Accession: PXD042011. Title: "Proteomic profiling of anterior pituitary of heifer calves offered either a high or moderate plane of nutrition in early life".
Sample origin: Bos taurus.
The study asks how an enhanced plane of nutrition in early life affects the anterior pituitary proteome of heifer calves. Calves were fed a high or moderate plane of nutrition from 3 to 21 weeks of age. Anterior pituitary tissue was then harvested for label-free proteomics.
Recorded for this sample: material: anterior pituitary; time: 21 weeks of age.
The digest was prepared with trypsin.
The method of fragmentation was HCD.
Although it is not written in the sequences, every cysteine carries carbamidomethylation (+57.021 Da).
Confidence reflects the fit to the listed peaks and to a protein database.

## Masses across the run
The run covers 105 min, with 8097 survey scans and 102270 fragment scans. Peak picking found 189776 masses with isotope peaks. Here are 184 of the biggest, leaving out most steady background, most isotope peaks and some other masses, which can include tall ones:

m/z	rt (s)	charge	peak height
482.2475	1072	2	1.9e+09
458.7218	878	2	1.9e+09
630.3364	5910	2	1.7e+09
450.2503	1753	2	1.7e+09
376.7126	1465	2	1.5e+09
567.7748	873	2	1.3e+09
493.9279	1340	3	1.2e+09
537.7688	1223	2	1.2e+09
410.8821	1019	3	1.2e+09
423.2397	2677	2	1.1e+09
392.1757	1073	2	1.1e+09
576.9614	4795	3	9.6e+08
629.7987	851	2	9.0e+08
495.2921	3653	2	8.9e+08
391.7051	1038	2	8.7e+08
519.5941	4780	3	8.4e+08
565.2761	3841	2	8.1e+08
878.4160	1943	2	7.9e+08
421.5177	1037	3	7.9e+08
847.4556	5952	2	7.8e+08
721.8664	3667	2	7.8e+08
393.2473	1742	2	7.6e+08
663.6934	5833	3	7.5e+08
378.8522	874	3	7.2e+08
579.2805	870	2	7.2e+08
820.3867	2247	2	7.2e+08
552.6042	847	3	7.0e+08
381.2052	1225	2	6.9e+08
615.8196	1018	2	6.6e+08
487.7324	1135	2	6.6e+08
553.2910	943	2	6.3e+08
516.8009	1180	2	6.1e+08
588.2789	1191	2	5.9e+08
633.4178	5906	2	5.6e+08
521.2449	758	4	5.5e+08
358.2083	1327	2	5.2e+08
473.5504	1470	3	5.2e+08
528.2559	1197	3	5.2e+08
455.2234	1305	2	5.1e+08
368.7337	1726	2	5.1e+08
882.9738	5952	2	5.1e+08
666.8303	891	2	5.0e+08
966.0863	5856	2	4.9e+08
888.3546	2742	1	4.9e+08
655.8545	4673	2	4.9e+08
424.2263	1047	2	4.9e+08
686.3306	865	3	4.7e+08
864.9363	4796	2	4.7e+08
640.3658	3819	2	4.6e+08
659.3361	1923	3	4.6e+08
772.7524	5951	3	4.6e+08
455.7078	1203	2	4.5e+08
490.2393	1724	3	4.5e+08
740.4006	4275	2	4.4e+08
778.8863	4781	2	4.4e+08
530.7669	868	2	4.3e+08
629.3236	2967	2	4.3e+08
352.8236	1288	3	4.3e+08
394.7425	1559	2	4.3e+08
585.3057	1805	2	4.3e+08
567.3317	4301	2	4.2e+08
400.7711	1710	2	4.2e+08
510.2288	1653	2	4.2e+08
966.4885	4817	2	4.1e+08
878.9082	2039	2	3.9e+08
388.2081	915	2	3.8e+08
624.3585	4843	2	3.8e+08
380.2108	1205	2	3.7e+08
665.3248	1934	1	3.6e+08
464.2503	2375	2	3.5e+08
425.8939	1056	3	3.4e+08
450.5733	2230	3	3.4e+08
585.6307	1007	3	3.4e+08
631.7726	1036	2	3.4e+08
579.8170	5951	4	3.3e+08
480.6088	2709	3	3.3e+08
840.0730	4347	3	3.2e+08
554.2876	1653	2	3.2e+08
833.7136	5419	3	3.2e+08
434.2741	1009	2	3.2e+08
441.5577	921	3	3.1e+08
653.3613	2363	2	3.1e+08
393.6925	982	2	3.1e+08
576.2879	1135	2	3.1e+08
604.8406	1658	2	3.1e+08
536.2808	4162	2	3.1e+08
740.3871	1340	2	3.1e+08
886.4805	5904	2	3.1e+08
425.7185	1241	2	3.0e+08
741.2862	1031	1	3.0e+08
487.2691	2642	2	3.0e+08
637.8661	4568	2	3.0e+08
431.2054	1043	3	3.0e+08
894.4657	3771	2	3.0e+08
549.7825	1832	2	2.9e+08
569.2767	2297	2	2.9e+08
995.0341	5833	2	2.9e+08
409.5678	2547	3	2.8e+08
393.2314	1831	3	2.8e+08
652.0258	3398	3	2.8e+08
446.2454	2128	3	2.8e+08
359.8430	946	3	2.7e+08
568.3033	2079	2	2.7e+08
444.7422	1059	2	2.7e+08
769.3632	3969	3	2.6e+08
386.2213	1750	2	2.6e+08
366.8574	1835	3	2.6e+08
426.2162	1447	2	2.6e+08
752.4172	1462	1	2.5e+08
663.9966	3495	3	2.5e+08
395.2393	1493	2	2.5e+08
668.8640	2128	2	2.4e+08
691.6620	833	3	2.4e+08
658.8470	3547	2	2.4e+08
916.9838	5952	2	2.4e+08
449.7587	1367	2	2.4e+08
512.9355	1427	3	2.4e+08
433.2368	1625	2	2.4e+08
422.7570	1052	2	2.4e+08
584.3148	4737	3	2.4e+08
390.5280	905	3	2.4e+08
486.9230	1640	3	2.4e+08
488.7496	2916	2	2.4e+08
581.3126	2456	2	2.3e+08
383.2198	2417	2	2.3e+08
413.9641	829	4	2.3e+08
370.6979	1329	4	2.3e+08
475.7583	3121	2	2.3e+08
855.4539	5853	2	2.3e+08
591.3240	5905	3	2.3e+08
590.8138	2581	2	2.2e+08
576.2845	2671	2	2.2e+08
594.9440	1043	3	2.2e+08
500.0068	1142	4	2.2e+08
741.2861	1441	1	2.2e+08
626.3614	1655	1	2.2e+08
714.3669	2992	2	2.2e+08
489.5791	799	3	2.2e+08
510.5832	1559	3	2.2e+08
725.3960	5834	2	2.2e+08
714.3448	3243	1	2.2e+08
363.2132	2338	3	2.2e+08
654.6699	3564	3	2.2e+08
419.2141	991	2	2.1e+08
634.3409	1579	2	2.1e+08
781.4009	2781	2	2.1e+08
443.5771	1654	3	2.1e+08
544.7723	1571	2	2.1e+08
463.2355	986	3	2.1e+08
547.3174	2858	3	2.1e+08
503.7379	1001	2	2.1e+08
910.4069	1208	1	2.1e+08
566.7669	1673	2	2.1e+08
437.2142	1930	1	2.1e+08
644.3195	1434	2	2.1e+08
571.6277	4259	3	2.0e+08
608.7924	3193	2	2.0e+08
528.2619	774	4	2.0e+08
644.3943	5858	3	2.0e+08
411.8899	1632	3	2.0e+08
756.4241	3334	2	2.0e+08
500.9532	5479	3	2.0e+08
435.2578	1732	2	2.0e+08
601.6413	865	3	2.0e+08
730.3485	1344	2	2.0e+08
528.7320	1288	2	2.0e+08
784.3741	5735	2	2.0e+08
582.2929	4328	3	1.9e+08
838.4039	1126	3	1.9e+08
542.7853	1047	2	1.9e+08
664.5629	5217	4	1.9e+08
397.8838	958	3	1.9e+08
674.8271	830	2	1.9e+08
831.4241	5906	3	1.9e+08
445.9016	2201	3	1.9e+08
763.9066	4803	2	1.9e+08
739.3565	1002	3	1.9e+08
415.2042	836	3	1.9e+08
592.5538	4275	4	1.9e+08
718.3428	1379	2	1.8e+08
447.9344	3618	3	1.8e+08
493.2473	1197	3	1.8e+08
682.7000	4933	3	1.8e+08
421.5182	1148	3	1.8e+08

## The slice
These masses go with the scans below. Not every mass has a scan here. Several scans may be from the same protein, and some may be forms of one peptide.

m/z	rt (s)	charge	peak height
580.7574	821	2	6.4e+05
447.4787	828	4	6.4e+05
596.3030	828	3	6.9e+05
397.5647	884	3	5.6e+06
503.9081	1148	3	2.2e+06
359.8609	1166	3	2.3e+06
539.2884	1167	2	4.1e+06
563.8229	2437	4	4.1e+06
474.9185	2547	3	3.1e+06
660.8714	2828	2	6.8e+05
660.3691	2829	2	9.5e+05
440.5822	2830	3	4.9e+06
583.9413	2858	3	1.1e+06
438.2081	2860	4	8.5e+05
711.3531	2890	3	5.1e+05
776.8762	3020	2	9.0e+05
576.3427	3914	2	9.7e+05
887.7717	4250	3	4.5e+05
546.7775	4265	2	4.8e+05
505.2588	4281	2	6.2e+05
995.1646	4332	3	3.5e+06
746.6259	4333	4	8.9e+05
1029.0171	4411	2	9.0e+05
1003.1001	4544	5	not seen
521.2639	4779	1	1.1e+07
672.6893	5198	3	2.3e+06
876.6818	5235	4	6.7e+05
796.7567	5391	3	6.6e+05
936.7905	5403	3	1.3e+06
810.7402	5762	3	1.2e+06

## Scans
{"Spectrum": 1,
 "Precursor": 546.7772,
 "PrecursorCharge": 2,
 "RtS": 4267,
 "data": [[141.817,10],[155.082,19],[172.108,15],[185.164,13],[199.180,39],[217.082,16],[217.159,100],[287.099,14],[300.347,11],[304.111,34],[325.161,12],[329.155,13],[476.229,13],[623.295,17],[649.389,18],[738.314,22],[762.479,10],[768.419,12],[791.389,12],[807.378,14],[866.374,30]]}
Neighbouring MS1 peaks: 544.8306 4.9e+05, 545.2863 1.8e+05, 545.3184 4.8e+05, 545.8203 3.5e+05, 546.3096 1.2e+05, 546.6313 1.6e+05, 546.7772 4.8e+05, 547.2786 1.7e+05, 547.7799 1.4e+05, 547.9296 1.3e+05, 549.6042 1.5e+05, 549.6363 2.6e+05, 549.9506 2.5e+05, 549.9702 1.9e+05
Interpreted peaks: a2 (199.180) | y3 (329.155) | y4 (476.229) | y5 (623.295) | y6 (738.314) | y7 (866.374)
Proposed peptides: {"LLQDFFD[-18.0106]GR": "probable"}

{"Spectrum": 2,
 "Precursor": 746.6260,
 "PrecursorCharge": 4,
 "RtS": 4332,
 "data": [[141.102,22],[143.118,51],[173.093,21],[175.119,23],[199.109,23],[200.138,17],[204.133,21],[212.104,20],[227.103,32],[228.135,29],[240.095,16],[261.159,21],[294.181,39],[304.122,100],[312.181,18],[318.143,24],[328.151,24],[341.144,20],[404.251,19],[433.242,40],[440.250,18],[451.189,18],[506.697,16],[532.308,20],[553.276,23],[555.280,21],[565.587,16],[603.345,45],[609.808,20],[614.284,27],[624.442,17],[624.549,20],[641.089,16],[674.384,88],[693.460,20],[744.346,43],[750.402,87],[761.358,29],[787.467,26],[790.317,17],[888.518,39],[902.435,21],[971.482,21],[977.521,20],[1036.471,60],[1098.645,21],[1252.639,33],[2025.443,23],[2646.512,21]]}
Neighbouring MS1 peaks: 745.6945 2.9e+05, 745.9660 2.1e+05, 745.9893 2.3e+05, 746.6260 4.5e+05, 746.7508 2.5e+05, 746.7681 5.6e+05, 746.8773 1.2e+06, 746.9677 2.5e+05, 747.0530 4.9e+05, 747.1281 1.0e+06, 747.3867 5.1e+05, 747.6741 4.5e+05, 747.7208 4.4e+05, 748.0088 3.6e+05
Interpreted peaks: y1 (175.119) | b2-NH3 (240.095) | y2 (312.181) | internal-PGY (318.143) | internal-PET (328.151) | internal-NPE (341.144) | b5 (614.284) | b6-NH3 (744.346) | y6 (750.402) | b6 (761.358) | y8 (977.521) | y11 (1252.639)
Proposed peptides: {"QQQTQFINPETPGYVGFANLPNQVHR": "probable"}

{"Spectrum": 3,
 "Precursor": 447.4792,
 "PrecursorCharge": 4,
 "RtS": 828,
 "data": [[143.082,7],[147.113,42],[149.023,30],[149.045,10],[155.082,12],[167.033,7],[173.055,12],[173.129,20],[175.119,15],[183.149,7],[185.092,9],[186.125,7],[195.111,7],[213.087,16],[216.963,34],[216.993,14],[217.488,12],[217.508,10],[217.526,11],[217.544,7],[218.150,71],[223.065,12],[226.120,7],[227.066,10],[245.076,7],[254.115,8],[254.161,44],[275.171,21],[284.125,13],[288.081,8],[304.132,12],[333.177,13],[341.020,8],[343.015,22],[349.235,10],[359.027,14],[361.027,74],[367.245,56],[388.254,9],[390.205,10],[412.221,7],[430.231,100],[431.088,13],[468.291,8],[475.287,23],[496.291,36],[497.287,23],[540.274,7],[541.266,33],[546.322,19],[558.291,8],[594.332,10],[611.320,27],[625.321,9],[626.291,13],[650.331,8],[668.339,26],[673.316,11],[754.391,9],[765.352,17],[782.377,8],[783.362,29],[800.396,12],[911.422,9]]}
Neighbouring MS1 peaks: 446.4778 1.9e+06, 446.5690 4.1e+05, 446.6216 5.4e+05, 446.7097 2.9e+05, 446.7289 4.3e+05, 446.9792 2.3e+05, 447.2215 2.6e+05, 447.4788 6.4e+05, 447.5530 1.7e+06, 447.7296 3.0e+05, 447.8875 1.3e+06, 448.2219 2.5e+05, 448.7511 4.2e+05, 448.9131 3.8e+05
Interpreted peaks: y1 (147.113) | y2 (218.150) | y3 (275.171) | y4 (388.254) | y5 (475.287) | y6 (546.322) | b5 (626.291) | b6 (754.391)
Proposed peptides: {"ERNPEKPSSSEASLGAK": "secure"}

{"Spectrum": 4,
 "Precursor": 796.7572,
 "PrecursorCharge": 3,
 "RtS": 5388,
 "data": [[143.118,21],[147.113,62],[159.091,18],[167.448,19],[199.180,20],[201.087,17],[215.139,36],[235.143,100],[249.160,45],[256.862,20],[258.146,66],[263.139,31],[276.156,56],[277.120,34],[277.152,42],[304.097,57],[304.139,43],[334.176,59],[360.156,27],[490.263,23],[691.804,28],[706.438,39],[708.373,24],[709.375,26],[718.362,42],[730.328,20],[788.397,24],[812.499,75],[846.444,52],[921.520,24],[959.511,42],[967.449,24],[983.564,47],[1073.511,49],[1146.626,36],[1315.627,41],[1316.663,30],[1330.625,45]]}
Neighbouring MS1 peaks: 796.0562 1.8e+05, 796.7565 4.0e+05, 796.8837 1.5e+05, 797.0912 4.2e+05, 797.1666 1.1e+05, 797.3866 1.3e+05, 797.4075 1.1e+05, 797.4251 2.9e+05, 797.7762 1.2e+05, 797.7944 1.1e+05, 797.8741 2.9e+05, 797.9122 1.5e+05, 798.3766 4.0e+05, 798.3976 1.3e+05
Interpreted peaks: y1 (147.113) | y2-H2O (258.146) | y2 (276.156) | y6 (718.362) | b9 (1073.511) | b11 (1315.627)
Proposed peptides: {"ERVEELTTDLEILKAEIEEK isolated at M+1": "probable"}

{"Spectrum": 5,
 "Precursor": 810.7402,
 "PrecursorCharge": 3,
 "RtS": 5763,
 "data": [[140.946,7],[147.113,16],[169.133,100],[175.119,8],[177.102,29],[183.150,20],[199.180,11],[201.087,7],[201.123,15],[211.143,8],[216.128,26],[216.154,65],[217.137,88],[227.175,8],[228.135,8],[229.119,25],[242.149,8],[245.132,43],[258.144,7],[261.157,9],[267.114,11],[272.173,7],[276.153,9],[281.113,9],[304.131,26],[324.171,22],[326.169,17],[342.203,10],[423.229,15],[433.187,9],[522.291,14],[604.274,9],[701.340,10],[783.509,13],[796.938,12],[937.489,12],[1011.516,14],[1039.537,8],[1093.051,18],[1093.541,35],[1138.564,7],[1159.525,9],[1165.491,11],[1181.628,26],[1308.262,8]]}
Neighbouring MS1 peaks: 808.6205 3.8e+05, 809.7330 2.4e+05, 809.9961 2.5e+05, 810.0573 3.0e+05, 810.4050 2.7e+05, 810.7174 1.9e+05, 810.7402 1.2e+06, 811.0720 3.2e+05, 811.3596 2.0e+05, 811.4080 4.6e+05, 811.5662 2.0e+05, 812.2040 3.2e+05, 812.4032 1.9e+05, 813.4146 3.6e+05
Interpreted peaks: y1 (147.113) | a2 (217.137) | b2 (245.132) | y2-H2O (258.144) | y2 (276.153) | internal-VLE (342.203) | y3 (423.229) | y4 (522.291) | y13(2+) (796.938) | y17(2+) (1011.516) | y18(2+) (1093.051)
Proposed peptides: {"LMYGQEDVPRDVLEYVVFEK isolated at M+1": "probable"}

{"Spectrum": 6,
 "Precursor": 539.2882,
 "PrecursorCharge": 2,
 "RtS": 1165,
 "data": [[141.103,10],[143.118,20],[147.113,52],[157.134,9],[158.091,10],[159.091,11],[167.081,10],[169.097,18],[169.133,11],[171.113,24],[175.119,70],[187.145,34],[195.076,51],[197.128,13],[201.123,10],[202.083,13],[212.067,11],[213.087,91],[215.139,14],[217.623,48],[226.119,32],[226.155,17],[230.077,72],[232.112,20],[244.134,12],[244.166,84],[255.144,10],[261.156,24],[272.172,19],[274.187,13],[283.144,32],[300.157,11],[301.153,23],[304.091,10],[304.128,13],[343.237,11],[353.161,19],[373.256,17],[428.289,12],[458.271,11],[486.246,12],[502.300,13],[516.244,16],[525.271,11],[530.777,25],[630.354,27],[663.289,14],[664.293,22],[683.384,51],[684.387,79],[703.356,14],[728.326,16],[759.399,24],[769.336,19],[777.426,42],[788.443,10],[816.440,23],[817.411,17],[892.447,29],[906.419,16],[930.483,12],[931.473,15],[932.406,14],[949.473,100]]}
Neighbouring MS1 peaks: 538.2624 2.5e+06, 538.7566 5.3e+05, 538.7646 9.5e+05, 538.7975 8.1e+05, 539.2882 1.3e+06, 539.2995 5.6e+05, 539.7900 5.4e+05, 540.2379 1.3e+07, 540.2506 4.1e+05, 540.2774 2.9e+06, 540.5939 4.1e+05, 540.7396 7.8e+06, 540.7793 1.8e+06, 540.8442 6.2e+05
Interpreted peaks: y1-NH3 (158.091) | b2-NH3 (169.097) | y1 (175.119) | y2 (274.187) | b3-H2O (283.144) | b3 (301.153) | b6(2+) (353.161) | y3 (373.256) | y4 (502.300) | parent-NH3(2+) (530.777) | y5 (630.354) | y6 (777.426) | y7 (892.447) | y8-H2O (931.473) | y8 (949.473)
Proposed peptides: {"KGDFQEVVR": "secure"}

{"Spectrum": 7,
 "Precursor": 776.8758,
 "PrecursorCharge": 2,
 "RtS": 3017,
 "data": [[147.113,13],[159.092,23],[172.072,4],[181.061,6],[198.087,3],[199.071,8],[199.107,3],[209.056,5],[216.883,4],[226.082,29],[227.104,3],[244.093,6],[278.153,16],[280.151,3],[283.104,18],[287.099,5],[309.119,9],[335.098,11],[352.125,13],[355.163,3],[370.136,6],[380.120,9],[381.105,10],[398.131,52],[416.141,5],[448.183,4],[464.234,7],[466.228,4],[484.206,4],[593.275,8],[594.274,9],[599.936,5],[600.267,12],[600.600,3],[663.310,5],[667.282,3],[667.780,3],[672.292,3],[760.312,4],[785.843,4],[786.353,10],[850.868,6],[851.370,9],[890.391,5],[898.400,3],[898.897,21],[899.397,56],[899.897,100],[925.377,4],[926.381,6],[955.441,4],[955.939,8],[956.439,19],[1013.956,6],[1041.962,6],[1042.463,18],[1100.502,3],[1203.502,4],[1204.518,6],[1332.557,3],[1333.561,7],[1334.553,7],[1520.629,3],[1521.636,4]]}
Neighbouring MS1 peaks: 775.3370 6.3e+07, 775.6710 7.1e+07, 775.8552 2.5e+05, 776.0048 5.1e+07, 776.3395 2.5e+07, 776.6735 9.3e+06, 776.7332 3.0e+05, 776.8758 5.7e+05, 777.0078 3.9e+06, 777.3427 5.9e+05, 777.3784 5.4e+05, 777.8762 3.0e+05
Interpreted peaks: y5 (594.274) | y11(2+) (663.310) | y9 (1100.502)
Proposed peptides: {"LNPQEYLTSTACR": "uncertain"}

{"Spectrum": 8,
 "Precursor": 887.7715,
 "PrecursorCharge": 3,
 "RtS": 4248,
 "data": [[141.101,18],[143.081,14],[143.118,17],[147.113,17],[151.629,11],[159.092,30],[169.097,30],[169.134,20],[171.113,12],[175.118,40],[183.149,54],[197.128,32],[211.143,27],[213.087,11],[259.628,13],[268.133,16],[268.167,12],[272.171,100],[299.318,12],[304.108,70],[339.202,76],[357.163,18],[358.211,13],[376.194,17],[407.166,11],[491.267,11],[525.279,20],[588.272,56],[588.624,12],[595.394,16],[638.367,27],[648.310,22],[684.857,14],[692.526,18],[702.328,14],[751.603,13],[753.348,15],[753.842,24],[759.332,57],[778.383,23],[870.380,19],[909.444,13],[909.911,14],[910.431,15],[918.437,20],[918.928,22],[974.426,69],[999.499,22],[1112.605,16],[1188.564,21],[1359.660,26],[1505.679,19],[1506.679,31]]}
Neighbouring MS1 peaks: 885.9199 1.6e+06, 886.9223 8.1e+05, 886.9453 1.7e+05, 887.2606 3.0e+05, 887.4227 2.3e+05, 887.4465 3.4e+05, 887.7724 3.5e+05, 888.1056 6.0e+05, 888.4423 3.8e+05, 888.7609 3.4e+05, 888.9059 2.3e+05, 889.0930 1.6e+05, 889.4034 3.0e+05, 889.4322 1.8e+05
Interpreted peaks: W immonium (159.092) | y1 (175.118) | b3-H2O (268.133) | internal-LPG (268.167) | internal-PIQ (339.202) | y3 (376.194) | internal-PGHD (407.166) | internal-PIQW (525.279) | y5 (588.272) | internal-PIQWL (638.367) | internal-PGHDLQ (648.310) | y6 (702.328) | y7 (759.332) | y8-NH3 (870.380) | y17-H2O(2+) (909.444) | y17-NH3(2+) (909.911) | y17(2+) (918.437) | y9 (974.426) | y11 (1188.564)
Proposed peptides: {"STPIQWLPGHDLQTLSQGNPDNSR": "probable"}

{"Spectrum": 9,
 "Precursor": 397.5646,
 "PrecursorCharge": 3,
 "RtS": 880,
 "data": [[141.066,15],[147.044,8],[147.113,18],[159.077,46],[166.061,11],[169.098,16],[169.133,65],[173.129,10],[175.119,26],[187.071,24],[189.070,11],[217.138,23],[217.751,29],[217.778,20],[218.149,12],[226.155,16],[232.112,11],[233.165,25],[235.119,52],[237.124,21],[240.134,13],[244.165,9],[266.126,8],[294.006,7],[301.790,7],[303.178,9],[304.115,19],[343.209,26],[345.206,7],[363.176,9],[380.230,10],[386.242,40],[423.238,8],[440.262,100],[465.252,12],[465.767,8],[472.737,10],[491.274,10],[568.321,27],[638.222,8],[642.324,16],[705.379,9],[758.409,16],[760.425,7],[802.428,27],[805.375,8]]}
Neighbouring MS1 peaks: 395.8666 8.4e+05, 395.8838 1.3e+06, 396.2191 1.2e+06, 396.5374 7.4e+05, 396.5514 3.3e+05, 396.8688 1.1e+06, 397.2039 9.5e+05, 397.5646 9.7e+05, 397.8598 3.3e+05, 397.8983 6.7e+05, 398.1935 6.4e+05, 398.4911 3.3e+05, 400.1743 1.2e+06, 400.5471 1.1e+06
Interpreted peaks: y1 (175.119) | a2 (233.165) | y3 (343.209) | internal-PHQ (363.176) | y4-NH3 (423.238) | y4 (440.262) | y8(2+) (465.767) | internal-KPHQ (491.274) | y5 (568.321) | y6 (705.379) | y7 (802.428)
Proposed peptides: {"LFKPHQPPAR": "secure"}

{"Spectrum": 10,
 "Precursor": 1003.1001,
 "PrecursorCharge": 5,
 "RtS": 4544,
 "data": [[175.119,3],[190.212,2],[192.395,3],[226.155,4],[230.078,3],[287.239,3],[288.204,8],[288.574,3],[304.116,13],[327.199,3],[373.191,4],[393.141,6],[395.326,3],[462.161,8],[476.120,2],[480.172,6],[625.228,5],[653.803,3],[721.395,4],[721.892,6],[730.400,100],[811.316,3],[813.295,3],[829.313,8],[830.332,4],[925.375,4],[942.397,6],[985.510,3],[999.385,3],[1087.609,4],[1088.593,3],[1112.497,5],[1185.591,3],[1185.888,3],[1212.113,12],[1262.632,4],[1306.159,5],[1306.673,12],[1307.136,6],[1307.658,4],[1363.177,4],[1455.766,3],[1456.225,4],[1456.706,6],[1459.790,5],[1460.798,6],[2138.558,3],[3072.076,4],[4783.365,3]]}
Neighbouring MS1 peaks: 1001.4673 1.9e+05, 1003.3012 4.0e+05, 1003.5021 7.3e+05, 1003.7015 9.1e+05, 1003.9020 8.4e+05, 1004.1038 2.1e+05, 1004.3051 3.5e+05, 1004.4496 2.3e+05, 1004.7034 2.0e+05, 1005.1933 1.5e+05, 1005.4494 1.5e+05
Interpreted peaks: -
Proposed peptides: not identified

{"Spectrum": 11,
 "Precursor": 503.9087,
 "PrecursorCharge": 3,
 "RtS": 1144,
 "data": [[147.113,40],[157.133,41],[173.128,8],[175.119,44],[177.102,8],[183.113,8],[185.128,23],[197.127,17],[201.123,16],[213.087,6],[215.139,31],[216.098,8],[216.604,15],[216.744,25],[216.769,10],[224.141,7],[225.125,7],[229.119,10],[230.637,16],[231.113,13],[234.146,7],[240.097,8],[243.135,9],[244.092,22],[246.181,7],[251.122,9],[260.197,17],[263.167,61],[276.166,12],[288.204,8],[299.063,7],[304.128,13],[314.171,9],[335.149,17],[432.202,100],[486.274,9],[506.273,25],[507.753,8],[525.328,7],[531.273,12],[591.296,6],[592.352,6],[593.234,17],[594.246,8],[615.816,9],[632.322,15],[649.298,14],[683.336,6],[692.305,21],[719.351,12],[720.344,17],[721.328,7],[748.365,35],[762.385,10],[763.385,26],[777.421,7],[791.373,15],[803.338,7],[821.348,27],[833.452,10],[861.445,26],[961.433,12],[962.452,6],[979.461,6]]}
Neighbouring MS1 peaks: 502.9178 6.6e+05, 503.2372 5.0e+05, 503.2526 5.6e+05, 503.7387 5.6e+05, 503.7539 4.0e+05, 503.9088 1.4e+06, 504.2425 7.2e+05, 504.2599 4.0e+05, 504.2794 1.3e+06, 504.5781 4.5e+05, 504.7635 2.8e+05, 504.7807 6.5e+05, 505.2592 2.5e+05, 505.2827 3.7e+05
Interpreted peaks: y1 (175.119) | y3(2+) (216.604) | y2 (335.149) | y3 (432.202) | y4 (531.273) | b5 (591.296) | y5 (632.322) | y6 (719.351) | b6 (720.344) | b7 (791.373) | b9-H2O (961.433) | b9 (979.461)
Proposed peptides: {"TGRFEEASTVPCR": "secure"}
Likely interfering peptide: ALEVEECR, charge 2, m/z 503.24; its peaks: b2 (185.128) | b3 (314.171) | y4 (593.234) | y5 (692.305) | y6 (821.348)

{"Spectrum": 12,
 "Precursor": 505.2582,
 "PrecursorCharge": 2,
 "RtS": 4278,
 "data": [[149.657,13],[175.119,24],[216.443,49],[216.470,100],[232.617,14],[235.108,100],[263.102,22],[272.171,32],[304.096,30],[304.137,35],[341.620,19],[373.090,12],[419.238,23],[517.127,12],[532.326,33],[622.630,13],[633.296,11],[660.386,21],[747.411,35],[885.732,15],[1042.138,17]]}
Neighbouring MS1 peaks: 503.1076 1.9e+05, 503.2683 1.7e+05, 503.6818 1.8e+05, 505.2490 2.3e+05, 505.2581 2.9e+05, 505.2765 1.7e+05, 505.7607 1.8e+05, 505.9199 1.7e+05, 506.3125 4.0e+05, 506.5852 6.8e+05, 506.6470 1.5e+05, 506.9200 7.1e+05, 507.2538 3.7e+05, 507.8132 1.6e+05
Interpreted peaks: y1 (175.119) | a2 (235.108) | b2 (263.102) | y2 (272.171) | y3 (419.238) | y4 (532.326) | y5 (660.386) | y6 (747.411)
Proposed peptides: {"DFSQLFPR": "secure"}

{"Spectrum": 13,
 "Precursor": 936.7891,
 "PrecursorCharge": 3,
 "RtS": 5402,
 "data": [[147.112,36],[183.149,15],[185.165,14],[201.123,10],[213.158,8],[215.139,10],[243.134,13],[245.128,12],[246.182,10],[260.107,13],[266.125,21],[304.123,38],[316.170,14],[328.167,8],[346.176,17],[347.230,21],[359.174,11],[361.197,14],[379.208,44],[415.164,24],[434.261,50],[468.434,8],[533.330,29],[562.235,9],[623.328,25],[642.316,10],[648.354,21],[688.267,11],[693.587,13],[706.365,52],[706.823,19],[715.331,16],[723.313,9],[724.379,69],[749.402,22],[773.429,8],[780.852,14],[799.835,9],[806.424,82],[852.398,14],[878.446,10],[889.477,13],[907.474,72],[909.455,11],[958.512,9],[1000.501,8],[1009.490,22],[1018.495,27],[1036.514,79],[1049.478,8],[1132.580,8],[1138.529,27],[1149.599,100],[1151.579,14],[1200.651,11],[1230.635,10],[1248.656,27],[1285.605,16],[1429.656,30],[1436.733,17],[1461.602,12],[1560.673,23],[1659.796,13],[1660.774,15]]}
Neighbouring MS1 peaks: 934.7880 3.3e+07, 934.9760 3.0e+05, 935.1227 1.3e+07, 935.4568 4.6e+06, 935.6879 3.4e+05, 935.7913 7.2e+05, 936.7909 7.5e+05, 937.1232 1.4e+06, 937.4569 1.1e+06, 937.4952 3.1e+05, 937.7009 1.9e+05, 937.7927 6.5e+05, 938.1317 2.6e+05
Interpreted peaks: y1 (147.112) | internal-VL-CO (185.165) | internal-TV (201.123) | internal-VL (213.158) | internal-LE-CO (215.139) | internal-LE (243.134) | internal-PF (245.128) | y2 (246.182) | b2 (266.125) | y6-NH3(2+) (316.170) | internal-PFT-H2O (328.167) | internal-PFT (346.176) | y3 (347.230) | b3-H2O (361.197) | b3 (379.208) | internal-PGME (415.164) | y4 (434.261) | y5 (533.330) | internal-PGMEF (562.235) | b5 (623.328) | y6 (648.354) | b6-H2O (706.365) | b13-NH3(2+) (706.823) | b13(2+) (715.331) | b6 (724.379) | y7 (749.402) | b14(2+) (780.852) | y8 (806.424) | b8 (878.446) | y9 (907.474) | b9 (1009.490) | y10-H2O (1018.495) | y10 (1036.514) | y11-NH3 (1132.580) | b10 (1138.529) | y11 (1149.599) | y12 (1248.656) | b11 (1285.605) | b13 (1429.656) | y14 (1436.733)
Proposed peptides: {"HQLPFTPGMEFSGMVLETGTDVSTVK": "secure"}

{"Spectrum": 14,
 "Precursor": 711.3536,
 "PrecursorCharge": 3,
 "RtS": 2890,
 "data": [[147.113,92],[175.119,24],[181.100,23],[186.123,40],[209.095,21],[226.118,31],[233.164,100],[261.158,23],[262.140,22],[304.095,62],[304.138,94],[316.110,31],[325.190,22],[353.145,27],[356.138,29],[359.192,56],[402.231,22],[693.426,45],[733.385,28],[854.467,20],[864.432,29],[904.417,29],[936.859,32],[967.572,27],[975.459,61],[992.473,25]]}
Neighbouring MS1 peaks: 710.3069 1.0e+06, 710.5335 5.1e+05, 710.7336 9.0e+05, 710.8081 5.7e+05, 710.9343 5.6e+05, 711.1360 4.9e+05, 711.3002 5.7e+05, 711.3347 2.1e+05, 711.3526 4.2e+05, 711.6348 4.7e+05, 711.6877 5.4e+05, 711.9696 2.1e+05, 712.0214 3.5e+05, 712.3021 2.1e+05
Interpreted peaks: y1 (147.113) | b2 (186.123) | y2 (262.140) | y3 (359.192) | y6 (733.385) | y7 (864.432) | y8-NH3 (975.459)
Proposed peptides: {"GKPELQNSASQQMLNFPDK": "probable"}

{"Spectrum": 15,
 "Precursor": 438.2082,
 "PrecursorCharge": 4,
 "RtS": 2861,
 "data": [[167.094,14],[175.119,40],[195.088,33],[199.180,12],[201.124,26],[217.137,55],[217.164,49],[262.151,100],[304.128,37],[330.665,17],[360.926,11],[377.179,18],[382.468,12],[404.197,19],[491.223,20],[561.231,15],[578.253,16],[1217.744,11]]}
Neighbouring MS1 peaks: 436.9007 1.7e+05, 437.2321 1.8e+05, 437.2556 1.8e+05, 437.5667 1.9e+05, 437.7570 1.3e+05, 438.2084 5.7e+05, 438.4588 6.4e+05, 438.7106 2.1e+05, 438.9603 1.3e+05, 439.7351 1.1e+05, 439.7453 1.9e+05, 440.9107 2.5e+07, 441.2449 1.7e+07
Interpreted peaks: a2 (167.094) | y1 (175.119) | b2 (195.088) | y2 (262.151) | b7(2+) (330.665) | y3 (377.179) | b8(2+) (404.197) | y4 (491.223) | y5-NH3 (561.231) | y5 (578.253)
Proposed peptides: {"GHSAAVHFFAFSNDSR": "secure"}

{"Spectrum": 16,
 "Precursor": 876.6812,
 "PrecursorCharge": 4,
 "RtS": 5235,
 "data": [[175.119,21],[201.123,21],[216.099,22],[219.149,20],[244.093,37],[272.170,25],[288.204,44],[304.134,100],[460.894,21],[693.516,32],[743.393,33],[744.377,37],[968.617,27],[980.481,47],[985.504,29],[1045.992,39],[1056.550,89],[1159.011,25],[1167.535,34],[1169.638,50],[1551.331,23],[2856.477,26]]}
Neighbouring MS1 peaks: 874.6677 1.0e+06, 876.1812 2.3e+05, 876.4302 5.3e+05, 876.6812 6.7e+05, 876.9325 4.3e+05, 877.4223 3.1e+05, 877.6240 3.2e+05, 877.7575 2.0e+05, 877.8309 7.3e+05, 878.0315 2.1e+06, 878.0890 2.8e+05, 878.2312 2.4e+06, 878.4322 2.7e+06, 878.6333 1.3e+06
Interpreted peaks: y1 (175.119) | internal-TV (201.123) | internal-NE-CO (216.099) | internal-NE (244.093) | y2 (288.204) | b7 (743.393) | y12(2+) (744.377) | y16(2+) (980.481) | b9 (985.504) | y17(2+) (1045.992) | b10 (1056.550) | y19-NH3(2+) (1159.011) | y19(2+) (1167.535) | b11 (1169.638)
Proposed peptides: {"LKETVGDLEAINEMN[+0.9840]DELQENARETELELR isolated at M+1": "favoured", "LKETVGDLEAINEMNDELQENARETELELR isolated at M+2": "outside chance"}
Deamidation and a 13C precursor both add about 1 Da.

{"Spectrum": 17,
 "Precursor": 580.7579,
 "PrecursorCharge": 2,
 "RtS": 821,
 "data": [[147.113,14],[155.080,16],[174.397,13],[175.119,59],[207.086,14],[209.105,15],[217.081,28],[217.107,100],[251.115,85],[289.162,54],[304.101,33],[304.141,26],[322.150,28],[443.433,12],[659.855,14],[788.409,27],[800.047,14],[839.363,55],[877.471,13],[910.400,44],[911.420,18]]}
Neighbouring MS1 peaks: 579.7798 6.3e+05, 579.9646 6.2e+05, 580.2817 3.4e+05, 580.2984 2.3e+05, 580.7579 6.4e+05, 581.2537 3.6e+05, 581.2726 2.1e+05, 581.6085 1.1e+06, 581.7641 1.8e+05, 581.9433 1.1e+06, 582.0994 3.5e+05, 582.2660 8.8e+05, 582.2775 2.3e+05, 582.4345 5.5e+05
Interpreted peaks: y1 (175.119) | internal-HA (209.105) | b2 (251.115) | y2 (289.162) | b3-H2O (304.141) | b3 (322.150) | y8 (839.363) | y9 (910.400)
Proposed peptides: {"[+42.0106]-AHAGGTGYDNR": "probable"}

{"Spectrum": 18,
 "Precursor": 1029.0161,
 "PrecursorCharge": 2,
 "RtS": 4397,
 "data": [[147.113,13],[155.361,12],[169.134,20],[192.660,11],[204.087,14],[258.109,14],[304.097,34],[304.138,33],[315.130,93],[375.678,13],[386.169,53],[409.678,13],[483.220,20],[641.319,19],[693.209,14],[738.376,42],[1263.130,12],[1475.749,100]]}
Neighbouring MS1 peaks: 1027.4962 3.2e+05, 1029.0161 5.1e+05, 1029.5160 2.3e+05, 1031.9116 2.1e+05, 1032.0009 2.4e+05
Interpreted peaks: b3 (258.109) | b4 (315.130) | b5 (386.169) | b6 (483.220) | y12(2+) (641.319) | y14(2+) (738.376) | y14 (1475.749)
Proposed peptides: {"[+42.0106]-SAGGAPVPPPPNPAMSFPAPR": "probable"}

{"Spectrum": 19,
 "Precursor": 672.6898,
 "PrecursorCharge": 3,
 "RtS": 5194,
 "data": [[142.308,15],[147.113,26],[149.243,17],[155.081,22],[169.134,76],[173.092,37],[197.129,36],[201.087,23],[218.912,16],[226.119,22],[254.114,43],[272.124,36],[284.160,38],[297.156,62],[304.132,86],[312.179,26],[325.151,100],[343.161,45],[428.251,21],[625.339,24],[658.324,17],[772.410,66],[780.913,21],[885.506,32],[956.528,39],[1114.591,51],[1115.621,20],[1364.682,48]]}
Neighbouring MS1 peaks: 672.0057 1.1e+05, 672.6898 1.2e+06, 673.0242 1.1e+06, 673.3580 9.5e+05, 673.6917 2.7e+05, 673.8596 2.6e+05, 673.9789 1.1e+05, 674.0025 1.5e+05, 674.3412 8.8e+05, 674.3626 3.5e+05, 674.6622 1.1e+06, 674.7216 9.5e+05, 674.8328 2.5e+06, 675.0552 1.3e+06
Interpreted peaks: internal-PV-CO (169.134) | a2 (173.092) | internal-PV (197.129) | b2 (201.087) | b3-H2O (254.114) | b3 (272.124) | internal-PVS (284.160) | y2 (312.179) | b4-H2O (325.151) | b4 (343.161) | y5 (625.339) | y6 (772.410) | y14(2+) (780.913) | y7 (885.506) | y8 (956.528) | y10 (1114.591) | y12 (1364.682)
Proposed peptides: {"EAAALPVSYGTAIFALEHR": "secure"}

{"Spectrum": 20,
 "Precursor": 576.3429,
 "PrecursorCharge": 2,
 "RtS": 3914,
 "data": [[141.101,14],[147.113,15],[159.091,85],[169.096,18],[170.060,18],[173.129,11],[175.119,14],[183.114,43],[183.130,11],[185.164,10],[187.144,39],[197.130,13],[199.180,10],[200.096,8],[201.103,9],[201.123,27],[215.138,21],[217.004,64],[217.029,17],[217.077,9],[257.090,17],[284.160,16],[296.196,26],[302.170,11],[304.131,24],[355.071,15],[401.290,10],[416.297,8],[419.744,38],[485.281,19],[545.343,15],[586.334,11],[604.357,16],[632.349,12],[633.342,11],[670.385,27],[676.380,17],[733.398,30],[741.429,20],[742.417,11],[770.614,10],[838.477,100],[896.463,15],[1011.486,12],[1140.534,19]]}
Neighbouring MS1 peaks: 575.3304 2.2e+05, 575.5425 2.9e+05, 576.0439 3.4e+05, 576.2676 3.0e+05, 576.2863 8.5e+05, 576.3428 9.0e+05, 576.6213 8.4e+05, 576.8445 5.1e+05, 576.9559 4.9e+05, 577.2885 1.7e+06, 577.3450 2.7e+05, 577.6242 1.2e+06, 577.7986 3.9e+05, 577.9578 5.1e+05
Interpreted peaks: a2 (173.129) | y1 (175.119) | b2-H2O (183.114) | b2 (201.123) | b3-H2O (296.196) | y3 (401.290) | y8(2+) (419.744) | y6 (670.385) | b8-H2O (733.398) | y7 (741.429) | y8 (838.477)
Proposed peptides: {"VTLPAGPDILR": "secure"}

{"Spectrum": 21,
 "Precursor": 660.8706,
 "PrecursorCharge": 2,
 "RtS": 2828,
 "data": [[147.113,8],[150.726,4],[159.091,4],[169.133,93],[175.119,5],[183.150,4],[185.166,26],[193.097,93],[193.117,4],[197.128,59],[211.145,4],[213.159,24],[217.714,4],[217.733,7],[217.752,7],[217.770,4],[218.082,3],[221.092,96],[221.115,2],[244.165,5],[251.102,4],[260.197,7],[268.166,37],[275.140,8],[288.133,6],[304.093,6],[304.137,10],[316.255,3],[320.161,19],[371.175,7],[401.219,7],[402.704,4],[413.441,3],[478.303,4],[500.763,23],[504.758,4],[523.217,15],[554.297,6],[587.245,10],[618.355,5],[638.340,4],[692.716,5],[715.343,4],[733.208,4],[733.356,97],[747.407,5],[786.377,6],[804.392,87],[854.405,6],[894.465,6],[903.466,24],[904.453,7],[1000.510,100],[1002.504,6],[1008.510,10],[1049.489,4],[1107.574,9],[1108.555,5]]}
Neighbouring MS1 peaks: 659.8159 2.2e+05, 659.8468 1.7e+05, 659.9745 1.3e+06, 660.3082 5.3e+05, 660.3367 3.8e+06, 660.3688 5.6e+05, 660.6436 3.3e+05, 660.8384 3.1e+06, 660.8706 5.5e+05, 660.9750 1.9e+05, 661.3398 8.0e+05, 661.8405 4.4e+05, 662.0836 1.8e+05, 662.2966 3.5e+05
Interpreted peaks: y1 (147.113) | a2 (185.166) | b2 (213.159) | y2 (260.197) | y8(2+) (504.758) | y9(2+) (554.297) | y5 (618.355) | y6 (747.407) | y7 (894.465) | y8 (1008.510) | y9 (1107.574)
Proposed peptides: {"LVVNFESDRLK isolated at M+1": "probable"}

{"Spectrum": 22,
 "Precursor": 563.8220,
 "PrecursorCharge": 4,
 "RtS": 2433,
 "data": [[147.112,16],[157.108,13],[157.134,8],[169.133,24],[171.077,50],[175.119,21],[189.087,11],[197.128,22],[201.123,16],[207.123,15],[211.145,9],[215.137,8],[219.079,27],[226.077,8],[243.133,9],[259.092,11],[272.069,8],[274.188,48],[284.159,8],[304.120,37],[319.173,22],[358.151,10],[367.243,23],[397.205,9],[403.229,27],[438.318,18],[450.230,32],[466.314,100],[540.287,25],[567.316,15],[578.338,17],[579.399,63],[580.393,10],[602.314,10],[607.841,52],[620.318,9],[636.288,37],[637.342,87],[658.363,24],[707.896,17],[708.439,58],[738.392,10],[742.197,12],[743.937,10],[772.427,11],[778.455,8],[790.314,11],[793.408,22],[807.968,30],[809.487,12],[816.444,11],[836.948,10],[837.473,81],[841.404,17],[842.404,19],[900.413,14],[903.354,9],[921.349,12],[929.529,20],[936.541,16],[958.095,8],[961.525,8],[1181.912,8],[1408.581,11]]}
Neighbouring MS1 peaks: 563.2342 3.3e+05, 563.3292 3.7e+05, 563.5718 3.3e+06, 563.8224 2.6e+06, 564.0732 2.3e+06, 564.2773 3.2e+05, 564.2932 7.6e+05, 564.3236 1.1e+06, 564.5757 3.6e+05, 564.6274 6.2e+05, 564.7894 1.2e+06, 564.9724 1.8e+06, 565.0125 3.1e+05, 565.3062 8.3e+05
Interpreted peaks: y1-H2O (157.108) | internal-PV-CO (169.133) | y1 (175.119) | internal-PV (197.128) | internal-VT (201.123) | internal-PL (211.145) | internal-IE-CO (215.137) | internal-IE (243.133) | internal-EE (259.092) | y2 (274.188) | y5(2+) (319.173) | b3 (367.243) | y3 (403.229) | a4 (438.318) | b4 (466.314) | y4 (540.287) | internal-PRPVQ (578.338) | b5 (579.399) | y10(2+) (607.841) | y5-NH3 (620.318) | y5 (637.342) | y11(2+) (658.363) | y12(2+) (707.896) | b6 (708.439) | b13(2+) (743.937) | y13(2+) (772.427) | b14(2+) (807.968) | a7 (809.487) | y14(2+) (836.948) | b7 (837.473) | b8 (936.541) | y8 (961.525)
Proposed peptides: {"RPLVIEEVTPRPVQPHEVR isolated at M+1": "secure"}

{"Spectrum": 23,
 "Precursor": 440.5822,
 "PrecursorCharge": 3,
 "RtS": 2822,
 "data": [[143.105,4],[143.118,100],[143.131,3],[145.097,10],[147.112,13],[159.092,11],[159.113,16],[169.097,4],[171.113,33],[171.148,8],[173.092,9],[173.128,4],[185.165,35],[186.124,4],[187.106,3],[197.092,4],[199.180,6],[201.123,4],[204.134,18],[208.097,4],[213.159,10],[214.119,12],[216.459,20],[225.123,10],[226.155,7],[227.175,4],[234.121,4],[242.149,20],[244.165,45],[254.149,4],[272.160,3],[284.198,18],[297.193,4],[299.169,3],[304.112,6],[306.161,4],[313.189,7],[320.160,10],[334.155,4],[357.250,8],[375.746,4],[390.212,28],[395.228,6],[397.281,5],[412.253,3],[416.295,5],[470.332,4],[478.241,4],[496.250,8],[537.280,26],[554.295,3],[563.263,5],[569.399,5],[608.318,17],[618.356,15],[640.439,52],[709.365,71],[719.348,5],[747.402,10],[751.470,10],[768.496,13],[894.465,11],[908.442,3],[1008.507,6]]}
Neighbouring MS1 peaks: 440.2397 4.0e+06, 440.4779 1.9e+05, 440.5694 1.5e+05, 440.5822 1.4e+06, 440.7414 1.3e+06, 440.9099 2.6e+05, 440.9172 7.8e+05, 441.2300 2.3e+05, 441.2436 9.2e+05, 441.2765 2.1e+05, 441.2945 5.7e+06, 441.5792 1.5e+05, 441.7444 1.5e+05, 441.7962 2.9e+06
Interpreted peaks: y1 (147.112) | a2 (185.165) | b2 (213.159) | y3 (416.295) | y8-NH3(2+) (496.250) | y9(2+) (554.295) | y5 (618.356) | y6 (747.402) | y7 (894.465) | y8 (1008.507)
Proposed peptides: {"LVVNFESDRLK": "probable"}
Likely interfering peptide: LLGQLLPK, charge 2, m/z 441.29; its peaks: b2 (227.175) | y2 (244.165) | b3 (284.198) | y3 (357.250) | b4 (412.253) | y4 (470.332) | y7 (768.496)

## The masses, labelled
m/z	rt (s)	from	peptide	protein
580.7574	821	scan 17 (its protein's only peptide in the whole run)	[+42.0106]-AHAGGTGYDNR	BCL2 (rests on one peptide)
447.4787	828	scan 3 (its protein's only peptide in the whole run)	ERNPEKPSSSEASLGAK	NSRP1 (rests on one peptide)
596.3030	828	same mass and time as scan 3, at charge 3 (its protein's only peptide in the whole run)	ERNPEKPSSSEASLGAK	NSRP1 (rests on one peptide)
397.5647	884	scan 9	LFKPHQPPAR	EIF3H
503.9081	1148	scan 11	TGRFEEASTVPCR	TBL2
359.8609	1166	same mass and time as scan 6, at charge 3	KGDFQEVVR	TBL2
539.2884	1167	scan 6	KGDFQEVVR	TBL2
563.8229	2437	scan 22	RPLVIEEVTPRPVQPHEVR isolated at M+1	Quinone oxidoreductase-like protein 2 (A6QQF5)
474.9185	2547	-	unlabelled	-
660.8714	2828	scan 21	LVVNFESDRLK isolated at M+1	TGM2
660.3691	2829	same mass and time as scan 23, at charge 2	LVVNFESDRLK	TGM2
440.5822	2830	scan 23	LVVNFESDRLK	TGM2
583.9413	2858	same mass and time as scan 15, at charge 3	GHSAAVHFFAFSNDSR	TBL2
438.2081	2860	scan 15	GHSAAVHFFAFSNDSR	TBL2
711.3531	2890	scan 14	GKPELQNSASQQMLNFPDK	SMARCC2
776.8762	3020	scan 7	LNPQEYLTSTACR (only a guess)	SMARCC2, if the peptide is right
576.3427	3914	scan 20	VTLPAGPDILR	MAL2
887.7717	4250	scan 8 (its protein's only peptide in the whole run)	STPIQWLPGHDLQTLSQGNPDNSR	TSPYL5 (rests on one peptide)
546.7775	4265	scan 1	LLQDFFD[-18.0106]GR	HSPA1A (or a close relative)
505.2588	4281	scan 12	DFSQLFPR	MAPK13
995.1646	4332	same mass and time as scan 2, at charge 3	QQQTQFINPETPGYVGFANLPNQVHR	SEPTIN2
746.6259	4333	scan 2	QQQTQFINPETPGYVGFANLPNQVHR	SEPTIN2
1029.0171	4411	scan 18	[+42.0106]-SAGGAPVPPPPNPAMSFPAPR	MAL2
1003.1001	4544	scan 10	unlabelled	-
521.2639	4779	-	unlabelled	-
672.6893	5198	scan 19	EAAALPVSYGTAIFALEHR	Quinone oxidoreductase-like protein 2 (A6QQF5)
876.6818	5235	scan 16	LKETVGDLEAINEMN[+0.9840]DELQENARETELELR isolated at M+1 (uncertain)	DCTN1
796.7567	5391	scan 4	ERVEELTTDLEILKAEIEEK isolated at M+1	DCTN1
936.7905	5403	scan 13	HQLPFTPGMEFSGMVLETGTDVSTVK	Quinone oxidoreductase-like protein 2 (A6QQF5)
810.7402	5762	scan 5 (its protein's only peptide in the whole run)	LMYGQEDVPRDVLEYVVFEK isolated at M+1	MRPL45 (rests on one peptide)

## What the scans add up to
- Scans 4 and 16: 2 peptides of Dynactin subunit 1 (DCTN1, A0A3Q1LJA4). These scans cover residues 368-387 and 495-524 of its 1314 residues.
- Scans 6, 11 and 15: 3 peptides of Transducin beta-like protein 2 (TBL2, Q0P5H6). These scans cover residues 263-271, 277-292 and 323-335 of its 446 residues.
- Scans 13, 19 and 22: 3 peptides of Quinone oxidoreductase-like protein 2 (A6QQF5). These scans cover residues 36-54, 78-103 and 139-157 of its 349 residues.
- Scans 18 and 20: 2 peptides of Protein MAL2 (MAL2, A2VE13). These scans cover residues 2-33 of its 176 residues.